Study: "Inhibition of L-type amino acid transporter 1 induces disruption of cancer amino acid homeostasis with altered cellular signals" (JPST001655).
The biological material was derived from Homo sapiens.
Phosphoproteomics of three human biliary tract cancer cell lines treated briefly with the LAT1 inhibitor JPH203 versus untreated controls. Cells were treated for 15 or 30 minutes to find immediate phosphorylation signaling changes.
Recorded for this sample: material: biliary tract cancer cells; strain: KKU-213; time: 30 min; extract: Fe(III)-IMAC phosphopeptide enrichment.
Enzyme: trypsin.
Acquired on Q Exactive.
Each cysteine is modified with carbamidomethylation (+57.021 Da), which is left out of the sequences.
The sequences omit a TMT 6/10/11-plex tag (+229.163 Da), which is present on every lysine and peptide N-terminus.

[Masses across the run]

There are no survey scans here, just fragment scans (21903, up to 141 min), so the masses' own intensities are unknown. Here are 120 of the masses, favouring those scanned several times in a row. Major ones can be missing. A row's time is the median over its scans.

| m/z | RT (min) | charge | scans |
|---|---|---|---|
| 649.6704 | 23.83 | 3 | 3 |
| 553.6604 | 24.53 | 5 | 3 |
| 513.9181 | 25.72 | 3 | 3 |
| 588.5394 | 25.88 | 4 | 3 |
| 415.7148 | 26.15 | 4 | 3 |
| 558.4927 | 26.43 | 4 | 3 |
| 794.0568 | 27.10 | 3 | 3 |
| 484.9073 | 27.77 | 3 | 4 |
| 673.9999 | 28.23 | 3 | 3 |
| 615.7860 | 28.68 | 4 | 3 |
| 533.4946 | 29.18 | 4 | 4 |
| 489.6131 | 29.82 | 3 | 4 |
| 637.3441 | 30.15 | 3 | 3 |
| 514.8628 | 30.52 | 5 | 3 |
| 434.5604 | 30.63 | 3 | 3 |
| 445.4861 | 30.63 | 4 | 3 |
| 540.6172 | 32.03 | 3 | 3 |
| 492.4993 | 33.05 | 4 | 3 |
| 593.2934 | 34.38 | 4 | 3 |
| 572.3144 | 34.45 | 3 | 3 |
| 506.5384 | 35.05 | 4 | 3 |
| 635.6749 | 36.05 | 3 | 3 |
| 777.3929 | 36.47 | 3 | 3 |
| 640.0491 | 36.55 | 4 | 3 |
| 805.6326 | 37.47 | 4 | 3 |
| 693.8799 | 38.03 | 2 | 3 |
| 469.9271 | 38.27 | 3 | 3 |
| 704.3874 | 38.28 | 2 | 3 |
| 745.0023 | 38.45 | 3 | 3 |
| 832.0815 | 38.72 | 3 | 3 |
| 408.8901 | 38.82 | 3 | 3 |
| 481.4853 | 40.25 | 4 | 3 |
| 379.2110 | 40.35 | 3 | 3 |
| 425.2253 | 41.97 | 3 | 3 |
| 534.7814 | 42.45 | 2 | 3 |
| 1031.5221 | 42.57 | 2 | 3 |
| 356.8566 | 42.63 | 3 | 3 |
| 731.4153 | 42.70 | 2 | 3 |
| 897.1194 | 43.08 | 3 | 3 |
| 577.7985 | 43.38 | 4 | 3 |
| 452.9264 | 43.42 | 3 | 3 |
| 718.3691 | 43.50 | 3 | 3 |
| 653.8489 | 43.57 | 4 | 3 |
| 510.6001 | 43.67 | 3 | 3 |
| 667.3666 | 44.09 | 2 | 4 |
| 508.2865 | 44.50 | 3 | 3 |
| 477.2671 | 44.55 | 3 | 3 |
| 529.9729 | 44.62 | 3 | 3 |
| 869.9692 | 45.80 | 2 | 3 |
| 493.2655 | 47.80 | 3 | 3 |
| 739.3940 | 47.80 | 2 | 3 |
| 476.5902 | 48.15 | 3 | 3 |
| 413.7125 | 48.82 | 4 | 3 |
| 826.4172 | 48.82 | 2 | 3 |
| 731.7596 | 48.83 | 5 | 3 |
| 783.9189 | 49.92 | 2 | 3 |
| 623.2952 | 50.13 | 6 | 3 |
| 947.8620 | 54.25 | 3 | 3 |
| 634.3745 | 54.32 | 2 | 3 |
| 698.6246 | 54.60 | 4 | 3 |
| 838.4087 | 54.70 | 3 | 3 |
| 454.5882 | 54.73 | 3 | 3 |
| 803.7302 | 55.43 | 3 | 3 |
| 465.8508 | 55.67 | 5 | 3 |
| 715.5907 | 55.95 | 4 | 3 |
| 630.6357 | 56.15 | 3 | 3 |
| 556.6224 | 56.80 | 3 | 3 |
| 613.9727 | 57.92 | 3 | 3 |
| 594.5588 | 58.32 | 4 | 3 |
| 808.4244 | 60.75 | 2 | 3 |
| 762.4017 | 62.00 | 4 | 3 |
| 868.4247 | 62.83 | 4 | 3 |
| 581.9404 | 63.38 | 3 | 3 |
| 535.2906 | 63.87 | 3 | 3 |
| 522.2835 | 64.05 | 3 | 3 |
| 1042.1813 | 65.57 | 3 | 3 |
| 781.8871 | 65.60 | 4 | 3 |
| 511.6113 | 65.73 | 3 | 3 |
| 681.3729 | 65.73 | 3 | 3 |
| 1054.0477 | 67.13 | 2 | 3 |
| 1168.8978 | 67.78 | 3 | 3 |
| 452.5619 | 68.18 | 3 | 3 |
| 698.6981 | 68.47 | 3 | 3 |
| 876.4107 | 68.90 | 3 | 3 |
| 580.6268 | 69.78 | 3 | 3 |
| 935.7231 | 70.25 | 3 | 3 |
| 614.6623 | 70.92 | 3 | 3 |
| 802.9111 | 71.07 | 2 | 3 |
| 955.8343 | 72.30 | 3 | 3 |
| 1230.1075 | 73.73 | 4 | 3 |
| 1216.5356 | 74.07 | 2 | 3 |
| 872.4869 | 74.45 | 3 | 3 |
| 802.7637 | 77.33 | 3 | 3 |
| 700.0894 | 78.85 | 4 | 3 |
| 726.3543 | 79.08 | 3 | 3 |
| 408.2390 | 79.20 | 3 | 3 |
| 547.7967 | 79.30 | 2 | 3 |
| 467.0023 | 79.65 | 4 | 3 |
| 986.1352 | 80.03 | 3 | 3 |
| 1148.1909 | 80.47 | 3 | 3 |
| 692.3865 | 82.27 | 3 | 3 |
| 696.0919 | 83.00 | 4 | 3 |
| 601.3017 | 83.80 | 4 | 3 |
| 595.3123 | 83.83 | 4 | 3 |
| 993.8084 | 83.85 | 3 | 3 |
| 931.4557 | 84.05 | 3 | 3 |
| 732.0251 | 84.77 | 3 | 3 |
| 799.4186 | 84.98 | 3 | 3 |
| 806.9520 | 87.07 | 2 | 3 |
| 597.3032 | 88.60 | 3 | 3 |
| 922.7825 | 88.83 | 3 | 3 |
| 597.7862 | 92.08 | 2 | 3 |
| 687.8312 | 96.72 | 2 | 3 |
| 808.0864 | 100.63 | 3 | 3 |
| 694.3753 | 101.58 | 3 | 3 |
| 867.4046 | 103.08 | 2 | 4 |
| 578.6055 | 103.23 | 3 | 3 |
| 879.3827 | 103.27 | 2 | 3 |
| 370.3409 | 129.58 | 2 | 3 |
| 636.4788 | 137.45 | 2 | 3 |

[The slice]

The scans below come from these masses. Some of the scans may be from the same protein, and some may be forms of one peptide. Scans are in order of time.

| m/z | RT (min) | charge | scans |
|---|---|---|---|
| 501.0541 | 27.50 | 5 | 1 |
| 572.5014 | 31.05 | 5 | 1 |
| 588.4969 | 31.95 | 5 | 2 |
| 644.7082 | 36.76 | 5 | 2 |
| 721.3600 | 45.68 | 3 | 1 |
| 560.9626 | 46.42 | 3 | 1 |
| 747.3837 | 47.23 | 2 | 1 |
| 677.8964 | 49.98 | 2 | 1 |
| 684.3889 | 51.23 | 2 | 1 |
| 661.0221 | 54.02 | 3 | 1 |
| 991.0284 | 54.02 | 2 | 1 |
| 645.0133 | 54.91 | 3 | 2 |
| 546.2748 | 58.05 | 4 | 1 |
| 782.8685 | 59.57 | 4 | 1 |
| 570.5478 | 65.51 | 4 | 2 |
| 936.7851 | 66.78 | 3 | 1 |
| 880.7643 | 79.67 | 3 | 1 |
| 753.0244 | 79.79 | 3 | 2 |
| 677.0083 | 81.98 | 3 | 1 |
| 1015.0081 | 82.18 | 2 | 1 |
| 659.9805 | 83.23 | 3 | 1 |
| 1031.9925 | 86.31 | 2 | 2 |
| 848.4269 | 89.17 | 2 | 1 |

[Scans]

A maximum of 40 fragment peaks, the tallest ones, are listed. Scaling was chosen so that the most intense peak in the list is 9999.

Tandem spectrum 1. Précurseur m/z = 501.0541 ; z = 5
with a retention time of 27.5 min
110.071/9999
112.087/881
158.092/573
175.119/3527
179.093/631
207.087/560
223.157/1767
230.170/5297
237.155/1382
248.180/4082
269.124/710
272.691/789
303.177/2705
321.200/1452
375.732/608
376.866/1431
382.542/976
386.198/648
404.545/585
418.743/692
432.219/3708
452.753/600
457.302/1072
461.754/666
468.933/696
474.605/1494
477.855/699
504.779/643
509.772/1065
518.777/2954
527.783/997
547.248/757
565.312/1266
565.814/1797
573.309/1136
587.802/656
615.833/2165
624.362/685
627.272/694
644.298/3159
ID: RSVS(ph)HGSNHTQKPDEQR
Assignment confidence: strong, 85%
Lower-ranked matches: RS(ph)VSHGSNHTQKPDEQR (very weak, 10%); RSVSHGS(ph)NHTQKPDEQR (very weak, 5%)
Source protein: Protein PRRC2C (PRRC2C, Q9Y520)
Interpreted peaks for the first candidate:
m/z 175.119: y1
m/z 303.177: y2
m/z 432.219: y3
m/z 547.248: y4
m/z 644.298: y5
m/z 565.312: y7 2+
m/z 615.833: y8 2+
m/z 237.155: b2 2+
m/z 158.092: y1-NH3
m/z 627.272: y5-NH3
m/z 321.200: b4-H3PO4 2+
m/z 461.754: b7-H3PO4 2+
m/z 518.777: b8-H3PO4 2+
m/z 110.071: imm. H
m/z 112.087: imm. R-NH3
m/z 230.170: tag ion

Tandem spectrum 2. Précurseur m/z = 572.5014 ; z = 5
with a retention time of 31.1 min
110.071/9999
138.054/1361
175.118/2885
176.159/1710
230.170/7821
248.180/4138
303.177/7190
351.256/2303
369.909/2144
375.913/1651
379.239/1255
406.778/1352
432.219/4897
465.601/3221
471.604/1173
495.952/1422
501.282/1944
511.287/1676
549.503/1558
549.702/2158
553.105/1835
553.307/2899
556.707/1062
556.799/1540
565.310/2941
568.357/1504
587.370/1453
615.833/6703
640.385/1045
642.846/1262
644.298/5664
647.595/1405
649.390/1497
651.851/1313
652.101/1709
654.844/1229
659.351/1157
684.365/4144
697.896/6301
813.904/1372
Relative to scan 1, the neutral mass is about 357.24 Da heavier. Shared peaks include that scan's y1, y2, y3, y5, y7 2+ and y8 2+.
ID: KRS(ph)VSHGSNHTQKPDEQR
Assignment confidence: moderate, 75%
Lower-ranked matches: KRSVS(ph)HGSNHTQKPDEQR (very weak, 15%)
Source protein: Protein PRRC2C (PRRC2C, Q9Y520)
Interpreted peaks for the first candidate:
m/z 175.118: y1
m/z 303.177: y2
m/z 432.219: y3
m/z 644.298: y5
m/z 501.282: y6 2+
m/z 565.310: y7 2+
m/z 615.833: y8 2+
m/z 684.365: y9 2+
m/z 556.799: y7-NH3 2+
m/z 406.778: b3-H3PO4 2+
m/z 568.357: b6-H3PO4 2+
m/z 640.385: b8-H3PO4 2+
m/z 587.370: int. TQK
m/z 110.071: imm. H
m/z 230.170: tag ion

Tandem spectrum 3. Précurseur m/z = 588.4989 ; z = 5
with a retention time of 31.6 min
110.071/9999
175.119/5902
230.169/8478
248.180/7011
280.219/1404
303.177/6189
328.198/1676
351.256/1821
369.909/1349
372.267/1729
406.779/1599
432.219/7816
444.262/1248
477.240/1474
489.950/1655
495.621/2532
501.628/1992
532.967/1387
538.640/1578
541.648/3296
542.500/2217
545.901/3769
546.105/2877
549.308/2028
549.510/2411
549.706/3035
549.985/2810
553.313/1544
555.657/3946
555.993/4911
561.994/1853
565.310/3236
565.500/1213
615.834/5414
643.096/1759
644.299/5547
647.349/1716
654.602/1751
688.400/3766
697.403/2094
ID: KRS(ph)VSHGSNHT(ph)QKPDEQR
Assignment confidence: very weak, 35%
Lower-ranked matches: KRS(ph)VSHGS(ph)NHTQKPDEQR (very weak, 20%); KRS(ph)VS(ph)HGSNHTQKPDEQR (very weak, 15%); KRSVS(ph)HGSNHT(ph)QKPDEQR (very weak, 10%)
Source protein: Protein PRRC2C (PRRC2C, Q9Y520), if the peptide is right
Interpreted peaks for the first candidate:
m/z 175.119: y1
m/z 303.177: y2
m/z 432.219: y3
m/z 644.299: y5
m/z 565.310: y7 2+
m/z 372.267: b2 2+
m/z 406.779: b3-H3PO4 2+
m/z 697.403: b9-H3PO4 2+
m/z 110.071: imm. H
m/z 230.169: tag ion

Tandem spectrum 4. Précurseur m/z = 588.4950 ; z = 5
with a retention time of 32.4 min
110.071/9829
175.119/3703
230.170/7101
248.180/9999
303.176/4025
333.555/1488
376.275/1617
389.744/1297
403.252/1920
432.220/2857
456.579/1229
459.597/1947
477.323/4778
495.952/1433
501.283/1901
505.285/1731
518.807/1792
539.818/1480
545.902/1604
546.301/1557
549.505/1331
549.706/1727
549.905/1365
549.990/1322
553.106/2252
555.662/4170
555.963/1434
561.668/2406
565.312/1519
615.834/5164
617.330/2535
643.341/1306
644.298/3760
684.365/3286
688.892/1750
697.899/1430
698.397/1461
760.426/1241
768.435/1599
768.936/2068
Relative to scan 1, this peptide measures about 437.20 Da heavier. The peaks in common include scan 1's y1, y2, y3, y5, y7 2+ and y8 2+.
ID: KRS(ph)VS(ph)HGSNHTQKPDEQR
Assignment confidence: weak, 60%
Lower-ranked matches: KRSVS(ph)HGS(ph)NHTQKPDEQR (very weak, 15%); KRS(ph)VSHGS(ph)NHTQKPDEQR (very weak, 10%)
Source protein: Protein PRRC2C (PRRC2C, Q9Y520)
Interpreted peaks for the first candidate:
m/z 175.119: y1
m/z 303.176: y2
m/z 432.220: y3
m/z 644.298: y5
m/z 501.283: y6 2+
m/z 565.312: y7 2+
m/z 615.834: y8 2+
m/z 684.365: y9 2+
m/z 456.579: y9 3+
m/z 539.818: b5-H3PO4 2+
m/z 110.071: imm. H
m/z 230.170: tag ion

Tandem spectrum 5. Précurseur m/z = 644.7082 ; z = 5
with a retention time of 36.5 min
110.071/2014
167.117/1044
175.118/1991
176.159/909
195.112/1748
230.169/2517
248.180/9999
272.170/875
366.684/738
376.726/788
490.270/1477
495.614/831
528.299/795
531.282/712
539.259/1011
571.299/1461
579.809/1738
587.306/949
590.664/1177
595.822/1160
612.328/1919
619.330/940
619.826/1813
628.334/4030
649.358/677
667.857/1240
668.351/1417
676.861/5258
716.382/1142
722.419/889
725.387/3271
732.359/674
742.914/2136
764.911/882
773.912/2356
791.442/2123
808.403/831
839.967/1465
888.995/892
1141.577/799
ID: no peptide assigned

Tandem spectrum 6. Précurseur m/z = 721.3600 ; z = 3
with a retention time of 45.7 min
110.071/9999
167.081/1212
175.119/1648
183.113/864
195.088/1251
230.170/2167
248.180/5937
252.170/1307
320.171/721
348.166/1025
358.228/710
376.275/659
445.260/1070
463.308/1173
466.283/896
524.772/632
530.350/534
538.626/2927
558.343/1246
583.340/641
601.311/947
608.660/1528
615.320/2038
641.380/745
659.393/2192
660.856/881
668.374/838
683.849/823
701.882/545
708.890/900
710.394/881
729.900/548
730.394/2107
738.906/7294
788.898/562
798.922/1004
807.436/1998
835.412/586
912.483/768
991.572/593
ID: no reliable match

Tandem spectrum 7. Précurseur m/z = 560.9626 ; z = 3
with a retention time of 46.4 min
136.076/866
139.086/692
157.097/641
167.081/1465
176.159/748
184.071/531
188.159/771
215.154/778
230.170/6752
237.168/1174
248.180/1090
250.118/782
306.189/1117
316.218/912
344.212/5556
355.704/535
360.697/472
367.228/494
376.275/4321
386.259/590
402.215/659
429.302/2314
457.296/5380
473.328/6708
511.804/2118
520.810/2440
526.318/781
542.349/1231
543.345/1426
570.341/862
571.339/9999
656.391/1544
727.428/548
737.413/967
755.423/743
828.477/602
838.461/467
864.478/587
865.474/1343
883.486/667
ID: NINPSTANS(ph)PK
Assignment confidence: very strong, 99%
Lower-ranked matches: none
Source protein: Transcriptional coactivator YAP1 (YAP1, P46937)
Interpreted peaks:
m/z 376.275: y1
m/z 473.328: y2
m/z 237.168: y2 2+
m/z 344.212: b1
m/z 457.296: b2
m/z 571.339: b3
m/z 755.423: b5
m/z 542.349: y3-H3PO4
m/z 656.391: y4-H3PO4
m/z 727.428: y5-H3PO4
m/z 828.477: y6-H3PO4
m/z 737.413: b5-H2O
m/z 838.461: b6-H2O
m/z 316.218: a1
m/z 429.302: a2
m/z 543.345: a3
m/z 230.170: tag ion

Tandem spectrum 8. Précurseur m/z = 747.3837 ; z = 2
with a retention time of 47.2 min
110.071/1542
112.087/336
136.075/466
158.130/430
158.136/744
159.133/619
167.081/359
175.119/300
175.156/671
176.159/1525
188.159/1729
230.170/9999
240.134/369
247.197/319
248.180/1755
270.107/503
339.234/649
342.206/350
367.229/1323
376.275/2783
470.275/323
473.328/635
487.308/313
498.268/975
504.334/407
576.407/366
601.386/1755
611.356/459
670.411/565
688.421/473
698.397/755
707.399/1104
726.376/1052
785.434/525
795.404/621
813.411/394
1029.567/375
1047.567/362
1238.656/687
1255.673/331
ID: HMLDS(ph)PQK
Assignment confidence: very strong, 99%
Lower-ranked matches: none
Source protein: SMC5-SMC6 complex localization factor protein 2 (SLF2, Q8IX21)
Interpreted peaks:
m/z 376.275: y1
m/z 504.334: y2
m/z 601.386: y3
m/z 367.229: b1
m/z 498.268: b2
m/z 611.356: b3
m/z 726.376: b4
m/z 487.308: y2-NH3
m/z 670.411: y4-H3PO4
m/z 785.434: y5-H3PO4
m/z 1029.567: y7-H3PO4
m/z 795.404: b5-H3PO4
m/z 339.234: a1
m/z 470.275: a2
m/z 698.397: prec-H3PO4 2+
m/z 110.071: imm. H
m/z 230.170: tag ion

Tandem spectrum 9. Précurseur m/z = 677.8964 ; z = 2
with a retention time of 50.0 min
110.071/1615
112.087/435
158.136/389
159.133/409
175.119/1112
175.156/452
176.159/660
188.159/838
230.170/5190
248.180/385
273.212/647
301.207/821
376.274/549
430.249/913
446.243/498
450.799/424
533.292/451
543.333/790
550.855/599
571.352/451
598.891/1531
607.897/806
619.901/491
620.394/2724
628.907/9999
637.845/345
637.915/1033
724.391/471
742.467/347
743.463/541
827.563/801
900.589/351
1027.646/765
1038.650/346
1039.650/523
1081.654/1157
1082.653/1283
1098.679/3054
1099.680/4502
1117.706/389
ID: AELKLS(ph)R
Assignment confidence: very strong, 98%
Lower-ranked matches: none
Source protein: Ankyrin repeat and SAM domain-containing protein 1A (ANKS1A, Q92625)
Interpreted peaks:
m/z 175.119: y1
m/z 301.207: b1
m/z 430.249: b2
m/z 543.333: b3
m/z 900.589: b4
m/z 450.799: b4 2+
m/z 827.563: y5-H3PO4
m/z 273.212: a1
m/z 628.907: prec-H3PO4 2+
m/z 112.087: imm. R-NH3
m/z 230.170: tag ion

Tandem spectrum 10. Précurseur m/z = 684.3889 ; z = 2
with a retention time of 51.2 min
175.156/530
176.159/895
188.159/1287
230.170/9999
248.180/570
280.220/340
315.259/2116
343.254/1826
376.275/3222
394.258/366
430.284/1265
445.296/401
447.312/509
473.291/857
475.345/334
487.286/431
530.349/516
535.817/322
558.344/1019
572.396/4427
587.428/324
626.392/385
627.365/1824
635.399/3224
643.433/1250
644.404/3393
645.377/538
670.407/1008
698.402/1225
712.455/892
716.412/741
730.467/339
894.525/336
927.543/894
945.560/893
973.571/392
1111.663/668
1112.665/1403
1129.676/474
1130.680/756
ID: ISQS(ph)APVK
Assignment confidence: very strong, 99%
Lower-ranked matches: none
Source protein: Transcriptional coactivator YAP1 (YAP1, P46937)
Interpreted peaks:
m/z 376.275: y1
m/z 475.345: y2
m/z 572.396: y3
m/z 643.433: y4
m/z 343.254: b1
m/z 430.284: b2
m/z 558.344: b3
m/z 712.455: y5-H3PO4
m/z 927.543: y7-H3PO4
m/z 627.365: b4-H3PO4
m/z 698.402: b5-H3PO4
m/z 894.525: b7-H3PO4
m/z 315.259: a1
m/z 530.349: a3
m/z 635.399: prec-H3PO4 2+
m/z 230.170: tag ion

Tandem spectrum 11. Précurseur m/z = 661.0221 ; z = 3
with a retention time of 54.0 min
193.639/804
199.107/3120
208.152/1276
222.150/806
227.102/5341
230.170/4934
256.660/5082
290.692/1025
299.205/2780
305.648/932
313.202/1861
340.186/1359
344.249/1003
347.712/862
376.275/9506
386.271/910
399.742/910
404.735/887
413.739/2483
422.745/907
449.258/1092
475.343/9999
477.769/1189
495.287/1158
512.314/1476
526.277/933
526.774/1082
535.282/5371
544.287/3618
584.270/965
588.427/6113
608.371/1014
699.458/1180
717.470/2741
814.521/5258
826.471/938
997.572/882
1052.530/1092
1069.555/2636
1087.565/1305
ID: RGS(ph)LSNAGDPEIVK
Assignment confidence: very strong, 99%
Lower-ranked matches: none
Source protein: Nardilysin (NRDC, O43847)
Interpreted peaks:
m/z 376.275: y1
m/z 475.343: y2
m/z 588.427: y3
m/z 717.470: y4
m/z 814.521: y5
m/z 386.271: b1
m/z 193.639: b1 2+
m/z 222.150: b2 2+
m/z 305.648: b3 2+
m/z 584.270: b9 2+
m/z 699.458: y4-H2O
m/z 512.314: b3-H3PO4
m/z 256.660: b3-H3PO4 2+
m/z 313.202: b4-H3PO4 2+
m/z 826.471: b6-H3PO4
m/z 413.739: b6-H3PO4 2+
m/z 449.258: b7-H3PO4 2+
m/z 477.769: b8-H3PO4 2+
m/z 1069.555: b9-H3PO4
m/z 535.282: b9-H3PO4 2+
m/z 199.107: int. PE-CO
m/z 227.102: int. PE
m/z 340.186: int. PEI
m/z 230.170: tag ion

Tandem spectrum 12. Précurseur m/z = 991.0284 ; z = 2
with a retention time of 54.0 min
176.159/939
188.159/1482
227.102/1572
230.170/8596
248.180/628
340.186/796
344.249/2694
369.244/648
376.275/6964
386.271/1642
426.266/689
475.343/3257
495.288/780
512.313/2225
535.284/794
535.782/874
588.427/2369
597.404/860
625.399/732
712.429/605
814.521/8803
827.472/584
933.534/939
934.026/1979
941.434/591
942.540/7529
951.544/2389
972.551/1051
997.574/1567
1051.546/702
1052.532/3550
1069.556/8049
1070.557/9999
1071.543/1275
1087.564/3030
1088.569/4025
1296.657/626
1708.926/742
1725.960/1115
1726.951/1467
The same neutral mass as scan 11, at another charge and at about the same time. The peaks in common include that scan's b1, y1, y2, y3 and y5.
ID: RGS(ph)LSNAGDPEIVK
Assignment confidence: moderate, 65%
Lower-ranked matches: RGSLS(ph)NAGDPEIVK (very weak, 35%)
Source protein: Nardilysin (NRDC, O43847)
Interpreted peaks for the first candidate:
m/z 376.275: y1
m/z 475.343: y2
m/z 588.427: y3
m/z 814.521: y5
m/z 386.271: b1
m/z 426.266: b2-NH3
m/z 512.313: b3-H3PO4
m/z 625.399: b4-H3PO4
m/z 712.429: b5-H3PO4
m/z 1069.556: b9-H3PO4
m/z 535.284: b9-H3PO4 2+
m/z 340.186: int. PEI
m/z 230.170: tag ion
m/z 535.782: b9-H3PO4 2+ isotope
m/z 1070.557: b9-H3PO4 isotope

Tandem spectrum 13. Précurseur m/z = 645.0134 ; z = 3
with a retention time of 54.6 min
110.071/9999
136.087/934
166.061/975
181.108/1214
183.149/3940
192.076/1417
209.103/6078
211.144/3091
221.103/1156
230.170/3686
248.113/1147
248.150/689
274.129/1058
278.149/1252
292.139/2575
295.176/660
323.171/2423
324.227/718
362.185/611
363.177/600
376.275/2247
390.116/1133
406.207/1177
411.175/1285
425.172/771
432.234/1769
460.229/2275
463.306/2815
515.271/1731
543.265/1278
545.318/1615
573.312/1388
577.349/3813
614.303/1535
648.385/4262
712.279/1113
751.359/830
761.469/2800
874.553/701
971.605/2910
ID: unidentified

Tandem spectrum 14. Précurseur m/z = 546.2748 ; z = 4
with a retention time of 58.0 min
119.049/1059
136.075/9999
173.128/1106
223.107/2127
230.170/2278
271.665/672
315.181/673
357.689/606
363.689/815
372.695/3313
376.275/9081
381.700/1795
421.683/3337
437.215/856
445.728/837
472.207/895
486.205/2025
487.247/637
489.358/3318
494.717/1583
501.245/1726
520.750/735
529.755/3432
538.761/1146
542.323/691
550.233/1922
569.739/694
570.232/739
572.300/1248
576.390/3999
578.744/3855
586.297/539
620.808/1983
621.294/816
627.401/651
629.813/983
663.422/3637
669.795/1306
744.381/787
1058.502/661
ID: RSS(ph)SDEQGLSYSSLK
Assignment confidence: weak, 55%
Lower-ranked matches: RS(ph)SSDEQGLSYSSLK (weak, 40%); RSSS(ph)DEQGLSYSSLK (very weak, 5%)
Source protein: Interleukin-1 receptor accessory protein (IL1RAP, Q9NPH3)
Interpreted peaks for the first candidate:
m/z 376.275: y1
m/z 489.358: y2
m/z 576.390: y3
m/z 663.422: y4
m/z 421.683: b5 2+
m/z 486.205: b6 2+
m/z 550.233: b7 2+
m/z 578.744: b8 2+
m/z 271.665: b3-H3PO4 2+
m/z 315.181: b4-H3PO4 2+
m/z 744.381: b5-H3PO4
m/z 372.695: b5-H3PO4 2+
m/z 437.215: b6-H3PO4 2+
m/z 501.245: b7-H3PO4 2+
m/z 1058.502: b8-H3PO4
m/z 529.755: b8-H3PO4 2+
m/z 569.739: b8-H2O 2+
m/z 570.232: b8-NH3 2+
m/z 586.297: b9-H3PO4 2+
m/z 629.813: b10-H3PO4 2+
m/z 669.795: b10-H2O 2+
m/z 136.075: imm. Y
m/z 230.170: tag ion

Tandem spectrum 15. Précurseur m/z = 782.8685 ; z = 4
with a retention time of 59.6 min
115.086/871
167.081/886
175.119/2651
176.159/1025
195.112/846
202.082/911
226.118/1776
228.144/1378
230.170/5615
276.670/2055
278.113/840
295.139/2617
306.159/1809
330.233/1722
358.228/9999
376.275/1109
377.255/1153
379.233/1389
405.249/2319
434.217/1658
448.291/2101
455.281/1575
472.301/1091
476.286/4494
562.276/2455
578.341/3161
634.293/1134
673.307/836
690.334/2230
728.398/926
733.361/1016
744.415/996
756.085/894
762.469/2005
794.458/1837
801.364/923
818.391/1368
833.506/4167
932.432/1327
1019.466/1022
ID: QPPPLAPQS(ph)PQGGVMGGSNSNQQQQMR
Assignment confidence: moderate, 80%
Lower-ranked matches: QPPPLAPQSPQGGVMGGS(ph)NSNQQQQMR (very weak, 10%)
Source protein: Transcriptional coactivator YAP1 (YAP1, P46937)
Interpreted peaks for the first candidate:
m/z 175.119: y1
m/z 306.159: y2
m/z 434.217: y3
m/z 562.276: y4
m/z 690.334: y5
m/z 818.391: y6
m/z 932.432: y7
m/z 1019.466: y8
m/z 358.228: b1
m/z 455.281: b2
m/z 762.469: b5
m/z 833.506: b6
m/z 673.307: y5-NH3
m/z 801.364: y6-NH3
m/z 330.233: a1
m/z 195.112: int. PP
m/z 202.082: int. SN
m/z 226.118: int. PQ
m/z 379.233: int. PPLA
m/z 405.249: int. PPPL
m/z 476.286: int. PPPLA
m/z 230.170: tag ion

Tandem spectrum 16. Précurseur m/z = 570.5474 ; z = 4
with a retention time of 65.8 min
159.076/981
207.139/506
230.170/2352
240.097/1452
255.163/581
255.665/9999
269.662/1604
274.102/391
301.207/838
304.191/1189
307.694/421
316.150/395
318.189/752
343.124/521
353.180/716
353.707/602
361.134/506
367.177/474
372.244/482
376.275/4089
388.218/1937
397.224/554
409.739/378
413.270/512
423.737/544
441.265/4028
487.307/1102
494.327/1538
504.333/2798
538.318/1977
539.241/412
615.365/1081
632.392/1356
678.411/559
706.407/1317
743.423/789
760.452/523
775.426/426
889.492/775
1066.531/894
ID: AAS(ph)PPASASDLIEQQQK
Assignment confidence: very strong, 99%
Lower-ranked matches: none
Source protein: Striatin-interacting protein 1 (STRIP1, Q5VSL9)
Interpreted peaks:
m/z 376.275: y1
m/z 504.333: y2
m/z 632.392: y3
m/z 760.452: y4
m/z 889.492: y5
m/z 301.207: b1
m/z 372.244: b2
m/z 539.241: b3
m/z 487.307: y2-NH3
m/z 615.365: y3-NH3
m/z 743.423: y4-NH3
m/z 441.265: b3-H3PO4
m/z 538.318: b4-H3PO4
m/z 706.407: b6-H3PO4
m/z 1066.531: b10-H3PO4
m/z 159.076: int. AS
m/z 274.102: int. ASD
m/z 316.150: int. SDL
m/z 353.180: int. PPAS
m/z 361.134: int. SASD
m/z 230.170: tag ion

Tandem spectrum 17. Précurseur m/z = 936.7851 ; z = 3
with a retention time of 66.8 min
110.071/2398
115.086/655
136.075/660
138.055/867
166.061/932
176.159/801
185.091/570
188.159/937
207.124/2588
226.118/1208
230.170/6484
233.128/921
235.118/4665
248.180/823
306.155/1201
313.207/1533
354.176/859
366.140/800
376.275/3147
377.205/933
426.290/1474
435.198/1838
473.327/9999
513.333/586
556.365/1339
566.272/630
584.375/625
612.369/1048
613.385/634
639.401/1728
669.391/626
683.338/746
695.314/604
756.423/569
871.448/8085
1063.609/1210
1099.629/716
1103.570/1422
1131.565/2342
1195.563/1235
ID: M(ox)LWGSDPYPHAEPQQATT(ph)PK
Assignment confidence: strong, 85%
Lower-ranked matches: none
Source protein: Protein PRRC2C (PRRC2C, Q9Y520)
Interpreted peaks:
m/z 376.275: y1
m/z 473.327: y2
m/z 377.205: b1
m/z 1195.563: b8
m/z 556.365: y3-H3PO4
m/z 426.290: b2-CH4SO
m/z 612.369: b3-CH4SO
m/z 669.391: b4-CH4SO
m/z 756.423: b5-CH4SO
m/z 871.448: b6-CH4SO
m/z 1131.565: b8-CH4SO
m/z 306.155: int. PHA
m/z 354.176: int. PQQ
m/z 435.198: int. PHAE
m/z 566.272: int. PYPHA
m/z 695.314: int. PYPHAE
m/z 110.071: imm. H
m/z 136.075: imm. Y
m/z 230.170: tag ion

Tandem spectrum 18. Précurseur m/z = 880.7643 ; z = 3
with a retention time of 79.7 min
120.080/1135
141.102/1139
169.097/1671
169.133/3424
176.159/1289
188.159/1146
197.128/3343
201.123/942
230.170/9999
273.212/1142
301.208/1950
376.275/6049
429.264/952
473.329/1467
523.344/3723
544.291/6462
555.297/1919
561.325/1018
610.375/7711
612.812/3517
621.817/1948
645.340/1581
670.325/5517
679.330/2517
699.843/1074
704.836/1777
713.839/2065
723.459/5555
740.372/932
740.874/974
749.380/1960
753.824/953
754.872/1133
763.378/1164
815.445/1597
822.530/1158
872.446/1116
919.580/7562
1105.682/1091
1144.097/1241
ID: AQDTIS(ph)RGSDDS(ph)VPVISFK
Assignment confidence: weak, 60%
Lower-ranked matches: AQDTISRGS(ph)DDS(ph)VPVISFK (very weak, 35%)
Source protein: Ribosomal protein S6 kinase delta-1 (RPS6KC1, Q96S38)
Interpreted peaks for the first candidate:
m/z 376.275: y1
m/z 523.344: y2
m/z 610.375: y3
m/z 723.459: y4
m/z 822.530: y5
m/z 919.580: y6
m/z 301.208: b1
m/z 429.264: b2
m/z 544.291: b3
m/z 645.340: b4
m/z 699.843: y10-NH3 2+
m/z 621.817: b10-H3PO4 2+
m/z 679.330: b11-H3PO4 2+
m/z 273.212: a1
m/z 169.133: int. VP-CO
m/z 197.128: int. VP
m/z 201.123: int. IS
m/z 120.080: imm. F
m/z 230.170: tag ion

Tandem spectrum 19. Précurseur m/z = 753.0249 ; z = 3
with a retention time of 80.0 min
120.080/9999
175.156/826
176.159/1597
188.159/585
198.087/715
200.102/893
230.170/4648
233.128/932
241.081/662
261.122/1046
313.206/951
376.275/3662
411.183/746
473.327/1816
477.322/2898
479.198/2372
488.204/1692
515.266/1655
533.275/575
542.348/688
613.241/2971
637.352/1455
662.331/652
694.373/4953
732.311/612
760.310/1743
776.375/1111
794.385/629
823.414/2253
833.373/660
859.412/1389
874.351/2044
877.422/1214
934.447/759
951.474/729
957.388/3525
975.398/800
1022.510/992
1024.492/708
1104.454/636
ID: T(ph)SDFNTFLAQEGCTK
Assignment confidence: strong, 85%
Lower-ranked matches: TS(ph)DFNTFLAQEGCTK (very weak, 15%)
Source protein: Cysteine and histidine-rich domain-containing protein 1 (CHORDC1, Q9UHD1)
Interpreted peaks for the first candidate:
m/z 376.275: y1
m/z 477.322: y2
m/z 637.352: y3
m/z 694.373: y4
m/z 823.414: y5
m/z 951.474: y6
m/z 1022.510: y7
m/z 411.183: b1
m/z 613.241: b3
m/z 760.310: b4
m/z 874.351: b5
m/z 975.398: b6
m/z 934.447: y6-NH3
m/z 515.266: b3-H3PO4
m/z 662.331: b4-H3PO4
m/z 776.375: b5-H3PO4
m/z 877.422: b6-H3PO4
m/z 957.388: b6-H2O
m/z 1024.492: b7-H3PO4
m/z 1104.454: b7-H2O
m/z 732.311: a4
m/z 200.102: int. AQ
m/z 120.080: imm. F
m/z 230.170: tag ion

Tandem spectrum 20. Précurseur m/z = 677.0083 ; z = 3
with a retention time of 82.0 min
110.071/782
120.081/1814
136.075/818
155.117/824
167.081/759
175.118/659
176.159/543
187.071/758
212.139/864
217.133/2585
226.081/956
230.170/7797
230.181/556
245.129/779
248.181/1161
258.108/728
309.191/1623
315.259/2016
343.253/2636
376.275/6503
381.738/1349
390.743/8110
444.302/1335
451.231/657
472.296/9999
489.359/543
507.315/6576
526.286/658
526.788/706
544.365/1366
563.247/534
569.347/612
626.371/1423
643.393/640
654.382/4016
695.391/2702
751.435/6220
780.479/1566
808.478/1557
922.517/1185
ID: IEPGS(ph)LNEEPFMK
Assignment confidence: very strong, 99%
Lower-ranked matches: none
Source protein: Ribosomal protein S6 kinase delta-1 (RPS6KC1, Q96S38)
Interpreted peaks:
m/z 376.275: y1
m/z 507.315: y2
m/z 654.382: y3
m/z 751.435: y4
m/z 343.253: b1
m/z 472.296: b2
m/z 569.347: b3
m/z 626.371: b4
m/z 695.391: b5-H3PO4
m/z 808.478: b6-H3PO4
m/z 922.517: b7-H3PO4
m/z 315.259: a1
m/z 444.302: a2
m/z 217.133: int. PF-CO
m/z 245.129: int. PF
m/z 120.081: imm. F
m/z 230.170: tag ion

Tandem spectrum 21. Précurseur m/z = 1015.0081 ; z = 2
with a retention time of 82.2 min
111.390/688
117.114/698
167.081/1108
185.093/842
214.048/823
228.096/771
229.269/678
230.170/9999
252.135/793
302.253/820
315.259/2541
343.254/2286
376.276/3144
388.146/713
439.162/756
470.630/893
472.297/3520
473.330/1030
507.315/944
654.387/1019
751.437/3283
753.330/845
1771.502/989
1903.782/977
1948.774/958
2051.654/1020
Same neutral mass as scan 20, in a different charge state and at about the same time. Shared peaks include scan 20's b1, b2, y1, y2, y3 and y4.
ID: IEPGS(ph)LNEEPFMK
Assignment confidence: very strong, 99%
Lower-ranked matches: none
Source protein: Ribosomal protein S6 kinase delta-1 (RPS6KC1, Q96S38)
Interpreted peaks:
m/z 376.276: y1
m/z 507.315: y2
m/z 654.387: y3
m/z 751.437: y4
m/z 343.254: b1
m/z 472.297: b2
m/z 315.259: a1
m/z 230.170: tag ion

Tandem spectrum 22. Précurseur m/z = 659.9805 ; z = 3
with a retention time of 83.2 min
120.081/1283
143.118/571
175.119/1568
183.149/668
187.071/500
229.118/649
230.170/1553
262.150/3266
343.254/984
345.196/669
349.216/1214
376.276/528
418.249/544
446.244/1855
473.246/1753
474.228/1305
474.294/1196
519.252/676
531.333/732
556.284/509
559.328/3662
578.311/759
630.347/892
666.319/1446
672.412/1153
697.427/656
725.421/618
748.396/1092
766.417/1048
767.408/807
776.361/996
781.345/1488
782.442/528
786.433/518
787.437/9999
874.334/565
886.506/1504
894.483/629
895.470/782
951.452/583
ID: IMSS(ph)IGEGIDFSQER
Assignment confidence: weak, 50%
Lower-ranked matches: IMS(ph)SIGEGIDFSQER (weak, 50%)
Source protein: Ankyrin repeat and SAM domain-containing protein 1A (ANKS1A, Q92625)
Interpreted peaks for the first candidate:
m/z 175.119: y1
m/z 519.252: y4
m/z 666.319: y5
m/z 781.345: y6
m/z 951.452: y8
m/z 343.254: b1
m/z 474.294: b2
m/z 630.347: b4-H3PO4
m/z 120.081: imm. F
m/z 230.170: tag ion

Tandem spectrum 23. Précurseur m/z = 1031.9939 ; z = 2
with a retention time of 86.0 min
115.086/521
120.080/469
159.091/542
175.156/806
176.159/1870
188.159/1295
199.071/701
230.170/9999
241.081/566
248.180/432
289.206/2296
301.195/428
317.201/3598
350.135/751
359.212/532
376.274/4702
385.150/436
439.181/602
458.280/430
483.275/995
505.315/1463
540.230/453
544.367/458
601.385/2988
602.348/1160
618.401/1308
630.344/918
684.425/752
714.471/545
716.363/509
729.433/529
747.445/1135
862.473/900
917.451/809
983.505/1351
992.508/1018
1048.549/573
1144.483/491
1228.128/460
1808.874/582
ID: SPS(ph)FASEWDEIEK
Assignment confidence: moderate, 75%
Lower-ranked matches: SPSFAS(ph)EWDEIEK (very weak, 20%)
Source protein: Ankyrin repeat and SAM domain-containing protein 1A (ANKS1A, Q92625)
Interpreted peaks for the first candidate:
m/z 376.274: y1
m/z 505.315: y2
m/z 618.401: y3
m/z 747.445: y4
m/z 862.473: y5
m/z 1048.549: y6
m/z 317.201: b1
m/z 729.433: y4-H2O
m/z 483.275: b3-H3PO4
m/z 630.344: b4-H3PO4
m/z 917.451: b7-H3PO4
m/z 289.206: a1
m/z 120.080: imm. F
m/z 159.091: imm. W
m/z 230.170: tag ion

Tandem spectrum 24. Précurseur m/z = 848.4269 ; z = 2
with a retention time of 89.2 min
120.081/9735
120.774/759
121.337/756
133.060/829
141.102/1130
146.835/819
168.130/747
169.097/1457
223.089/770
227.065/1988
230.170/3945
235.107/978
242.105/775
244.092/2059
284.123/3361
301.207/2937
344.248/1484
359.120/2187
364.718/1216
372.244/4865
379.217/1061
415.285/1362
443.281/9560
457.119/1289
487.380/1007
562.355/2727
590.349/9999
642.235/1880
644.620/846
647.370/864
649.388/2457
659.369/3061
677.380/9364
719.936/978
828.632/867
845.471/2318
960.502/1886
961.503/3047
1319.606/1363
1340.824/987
ID: AAAFSPADQDDFVI
Assignment confidence: very strong, 99%
Lower-ranked matches: none
Source protein: SH3 domain-binding protein 4 (SH3BP4, Q9P0V3)
Interpreted peaks:
m/z 301.207: b1
m/z 372.244: b2
m/z 443.281: b3
m/z 590.349: b4
m/z 677.380: b5
m/z 845.471: b7
m/z 960.502: b8
m/z 659.369: b5-H2O
m/z 344.248: a2
m/z 415.285: a3
m/z 562.355: a4
m/z 649.388: a5
m/z 141.102: int. PA-CO
m/z 169.097: int. PA
m/z 235.107: int. FS
m/z 244.092: int. DQ
m/z 284.123: int. PAD
m/z 359.120: int. DQD
m/z 642.235: int. PADQDD
m/z 120.081: imm. F
m/z 230.170: tag ion

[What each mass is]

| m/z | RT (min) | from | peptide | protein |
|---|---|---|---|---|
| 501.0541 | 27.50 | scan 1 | RSVS(ph)HGSNHTQKPDEQR (site uncertain) | PRRC2C |
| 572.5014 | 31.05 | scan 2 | KRS(ph)VSHGSNHTQKPDEQR (site uncertain) | PRRC2C |
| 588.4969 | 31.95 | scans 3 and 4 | KRS(ph)VS(ph)HGSNHTQKPDEQR (site uncertain) | PRRC2C |
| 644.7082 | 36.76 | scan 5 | unknown | - |
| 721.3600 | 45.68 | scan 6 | unknown | - |
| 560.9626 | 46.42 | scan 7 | NINPSTANS(ph)PK | YAP1 |
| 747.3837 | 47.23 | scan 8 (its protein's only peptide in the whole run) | HMLDS(ph)PQK | SLF2 (rests on one peptide) |
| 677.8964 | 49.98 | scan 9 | AELKLS(ph)R | ANKS1A |
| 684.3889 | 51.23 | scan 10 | ISQS(ph)APVK | YAP1 |
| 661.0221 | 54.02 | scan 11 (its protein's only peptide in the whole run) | RGS(ph)LSNAGDPEIVK | NRDC (rests on one peptide) |
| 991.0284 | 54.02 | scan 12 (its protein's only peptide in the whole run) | RGS(ph)LSNAGDPEIVK (site uncertain) | NRDC (rests on one peptide) |
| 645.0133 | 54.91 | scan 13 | unknown | - |
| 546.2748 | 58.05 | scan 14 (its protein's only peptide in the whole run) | RSS(ph)SDEQGLSYSSLK (site uncertain) | IL1RAP (rests on one peptide) |
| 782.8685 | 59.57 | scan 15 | QPPPLAPQS(ph)PQGGVMGGSNSNQQQQMR (site uncertain) | YAP1 |
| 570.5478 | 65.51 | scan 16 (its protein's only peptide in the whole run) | AAS(ph)PPASASDLIEQQQK | STRIP1 (rests on one peptide) |
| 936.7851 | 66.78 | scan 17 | M(ox)LWGSDPYPHAEPQQATT(ph)PK | PRRC2C |
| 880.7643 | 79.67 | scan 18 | AQDTIS(ph)RGSDDS(ph)VPVISFK (site uncertain) | RPS6KC1 |
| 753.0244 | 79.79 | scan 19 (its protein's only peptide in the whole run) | T(ph)SDFNTFLAQEGCTK (site uncertain) | CHORDC1 (rests on one peptide) |
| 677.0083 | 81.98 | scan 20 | IEPGS(ph)LNEEPFMK | RPS6KC1 |
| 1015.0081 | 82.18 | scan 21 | IEPGS(ph)LNEEPFMK | RPS6KC1 |
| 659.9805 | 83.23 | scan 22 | IMSS(ph)IGEGIDFSQER (site uncertain) | ANKS1A |
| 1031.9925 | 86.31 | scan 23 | SPS(ph)FASEWDEIEK (site uncertain) | ANKS1A |
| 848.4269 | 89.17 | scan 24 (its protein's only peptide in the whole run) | AAAFSPADQDDFVI | SH3BP4 (rests on one peptide) |

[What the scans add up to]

- Scans 1, 2, 4 and 17: 3 peptides of Protein PRRC2C (PRRC2C, Q9Y520). These scans cover residues 805-824 and 922-939 of its 2896 residues. Scan 3 may belong here too.
- Scans 7, 10 and 15: 3 peptides of Transcriptional coactivator YAP1 (YAP1, P46937). These scans cover residues 273-307 and 332-342 of its 504 residues.
- Scans 9, 22 and 23: 3 peptides of Ankyrin repeat and SAM domain-containing protein 1A (ANKS1A, Q92625). These scans cover residues 615-621 and 661-688 of its 1134 residues.
- Scans 18, 20 and 21: 2 peptides of Ribosomal protein S6 kinase delta-1 (RPS6KC1, Q96S38). These scans cover residues 524-536 and 656-674 of its 1066 residues.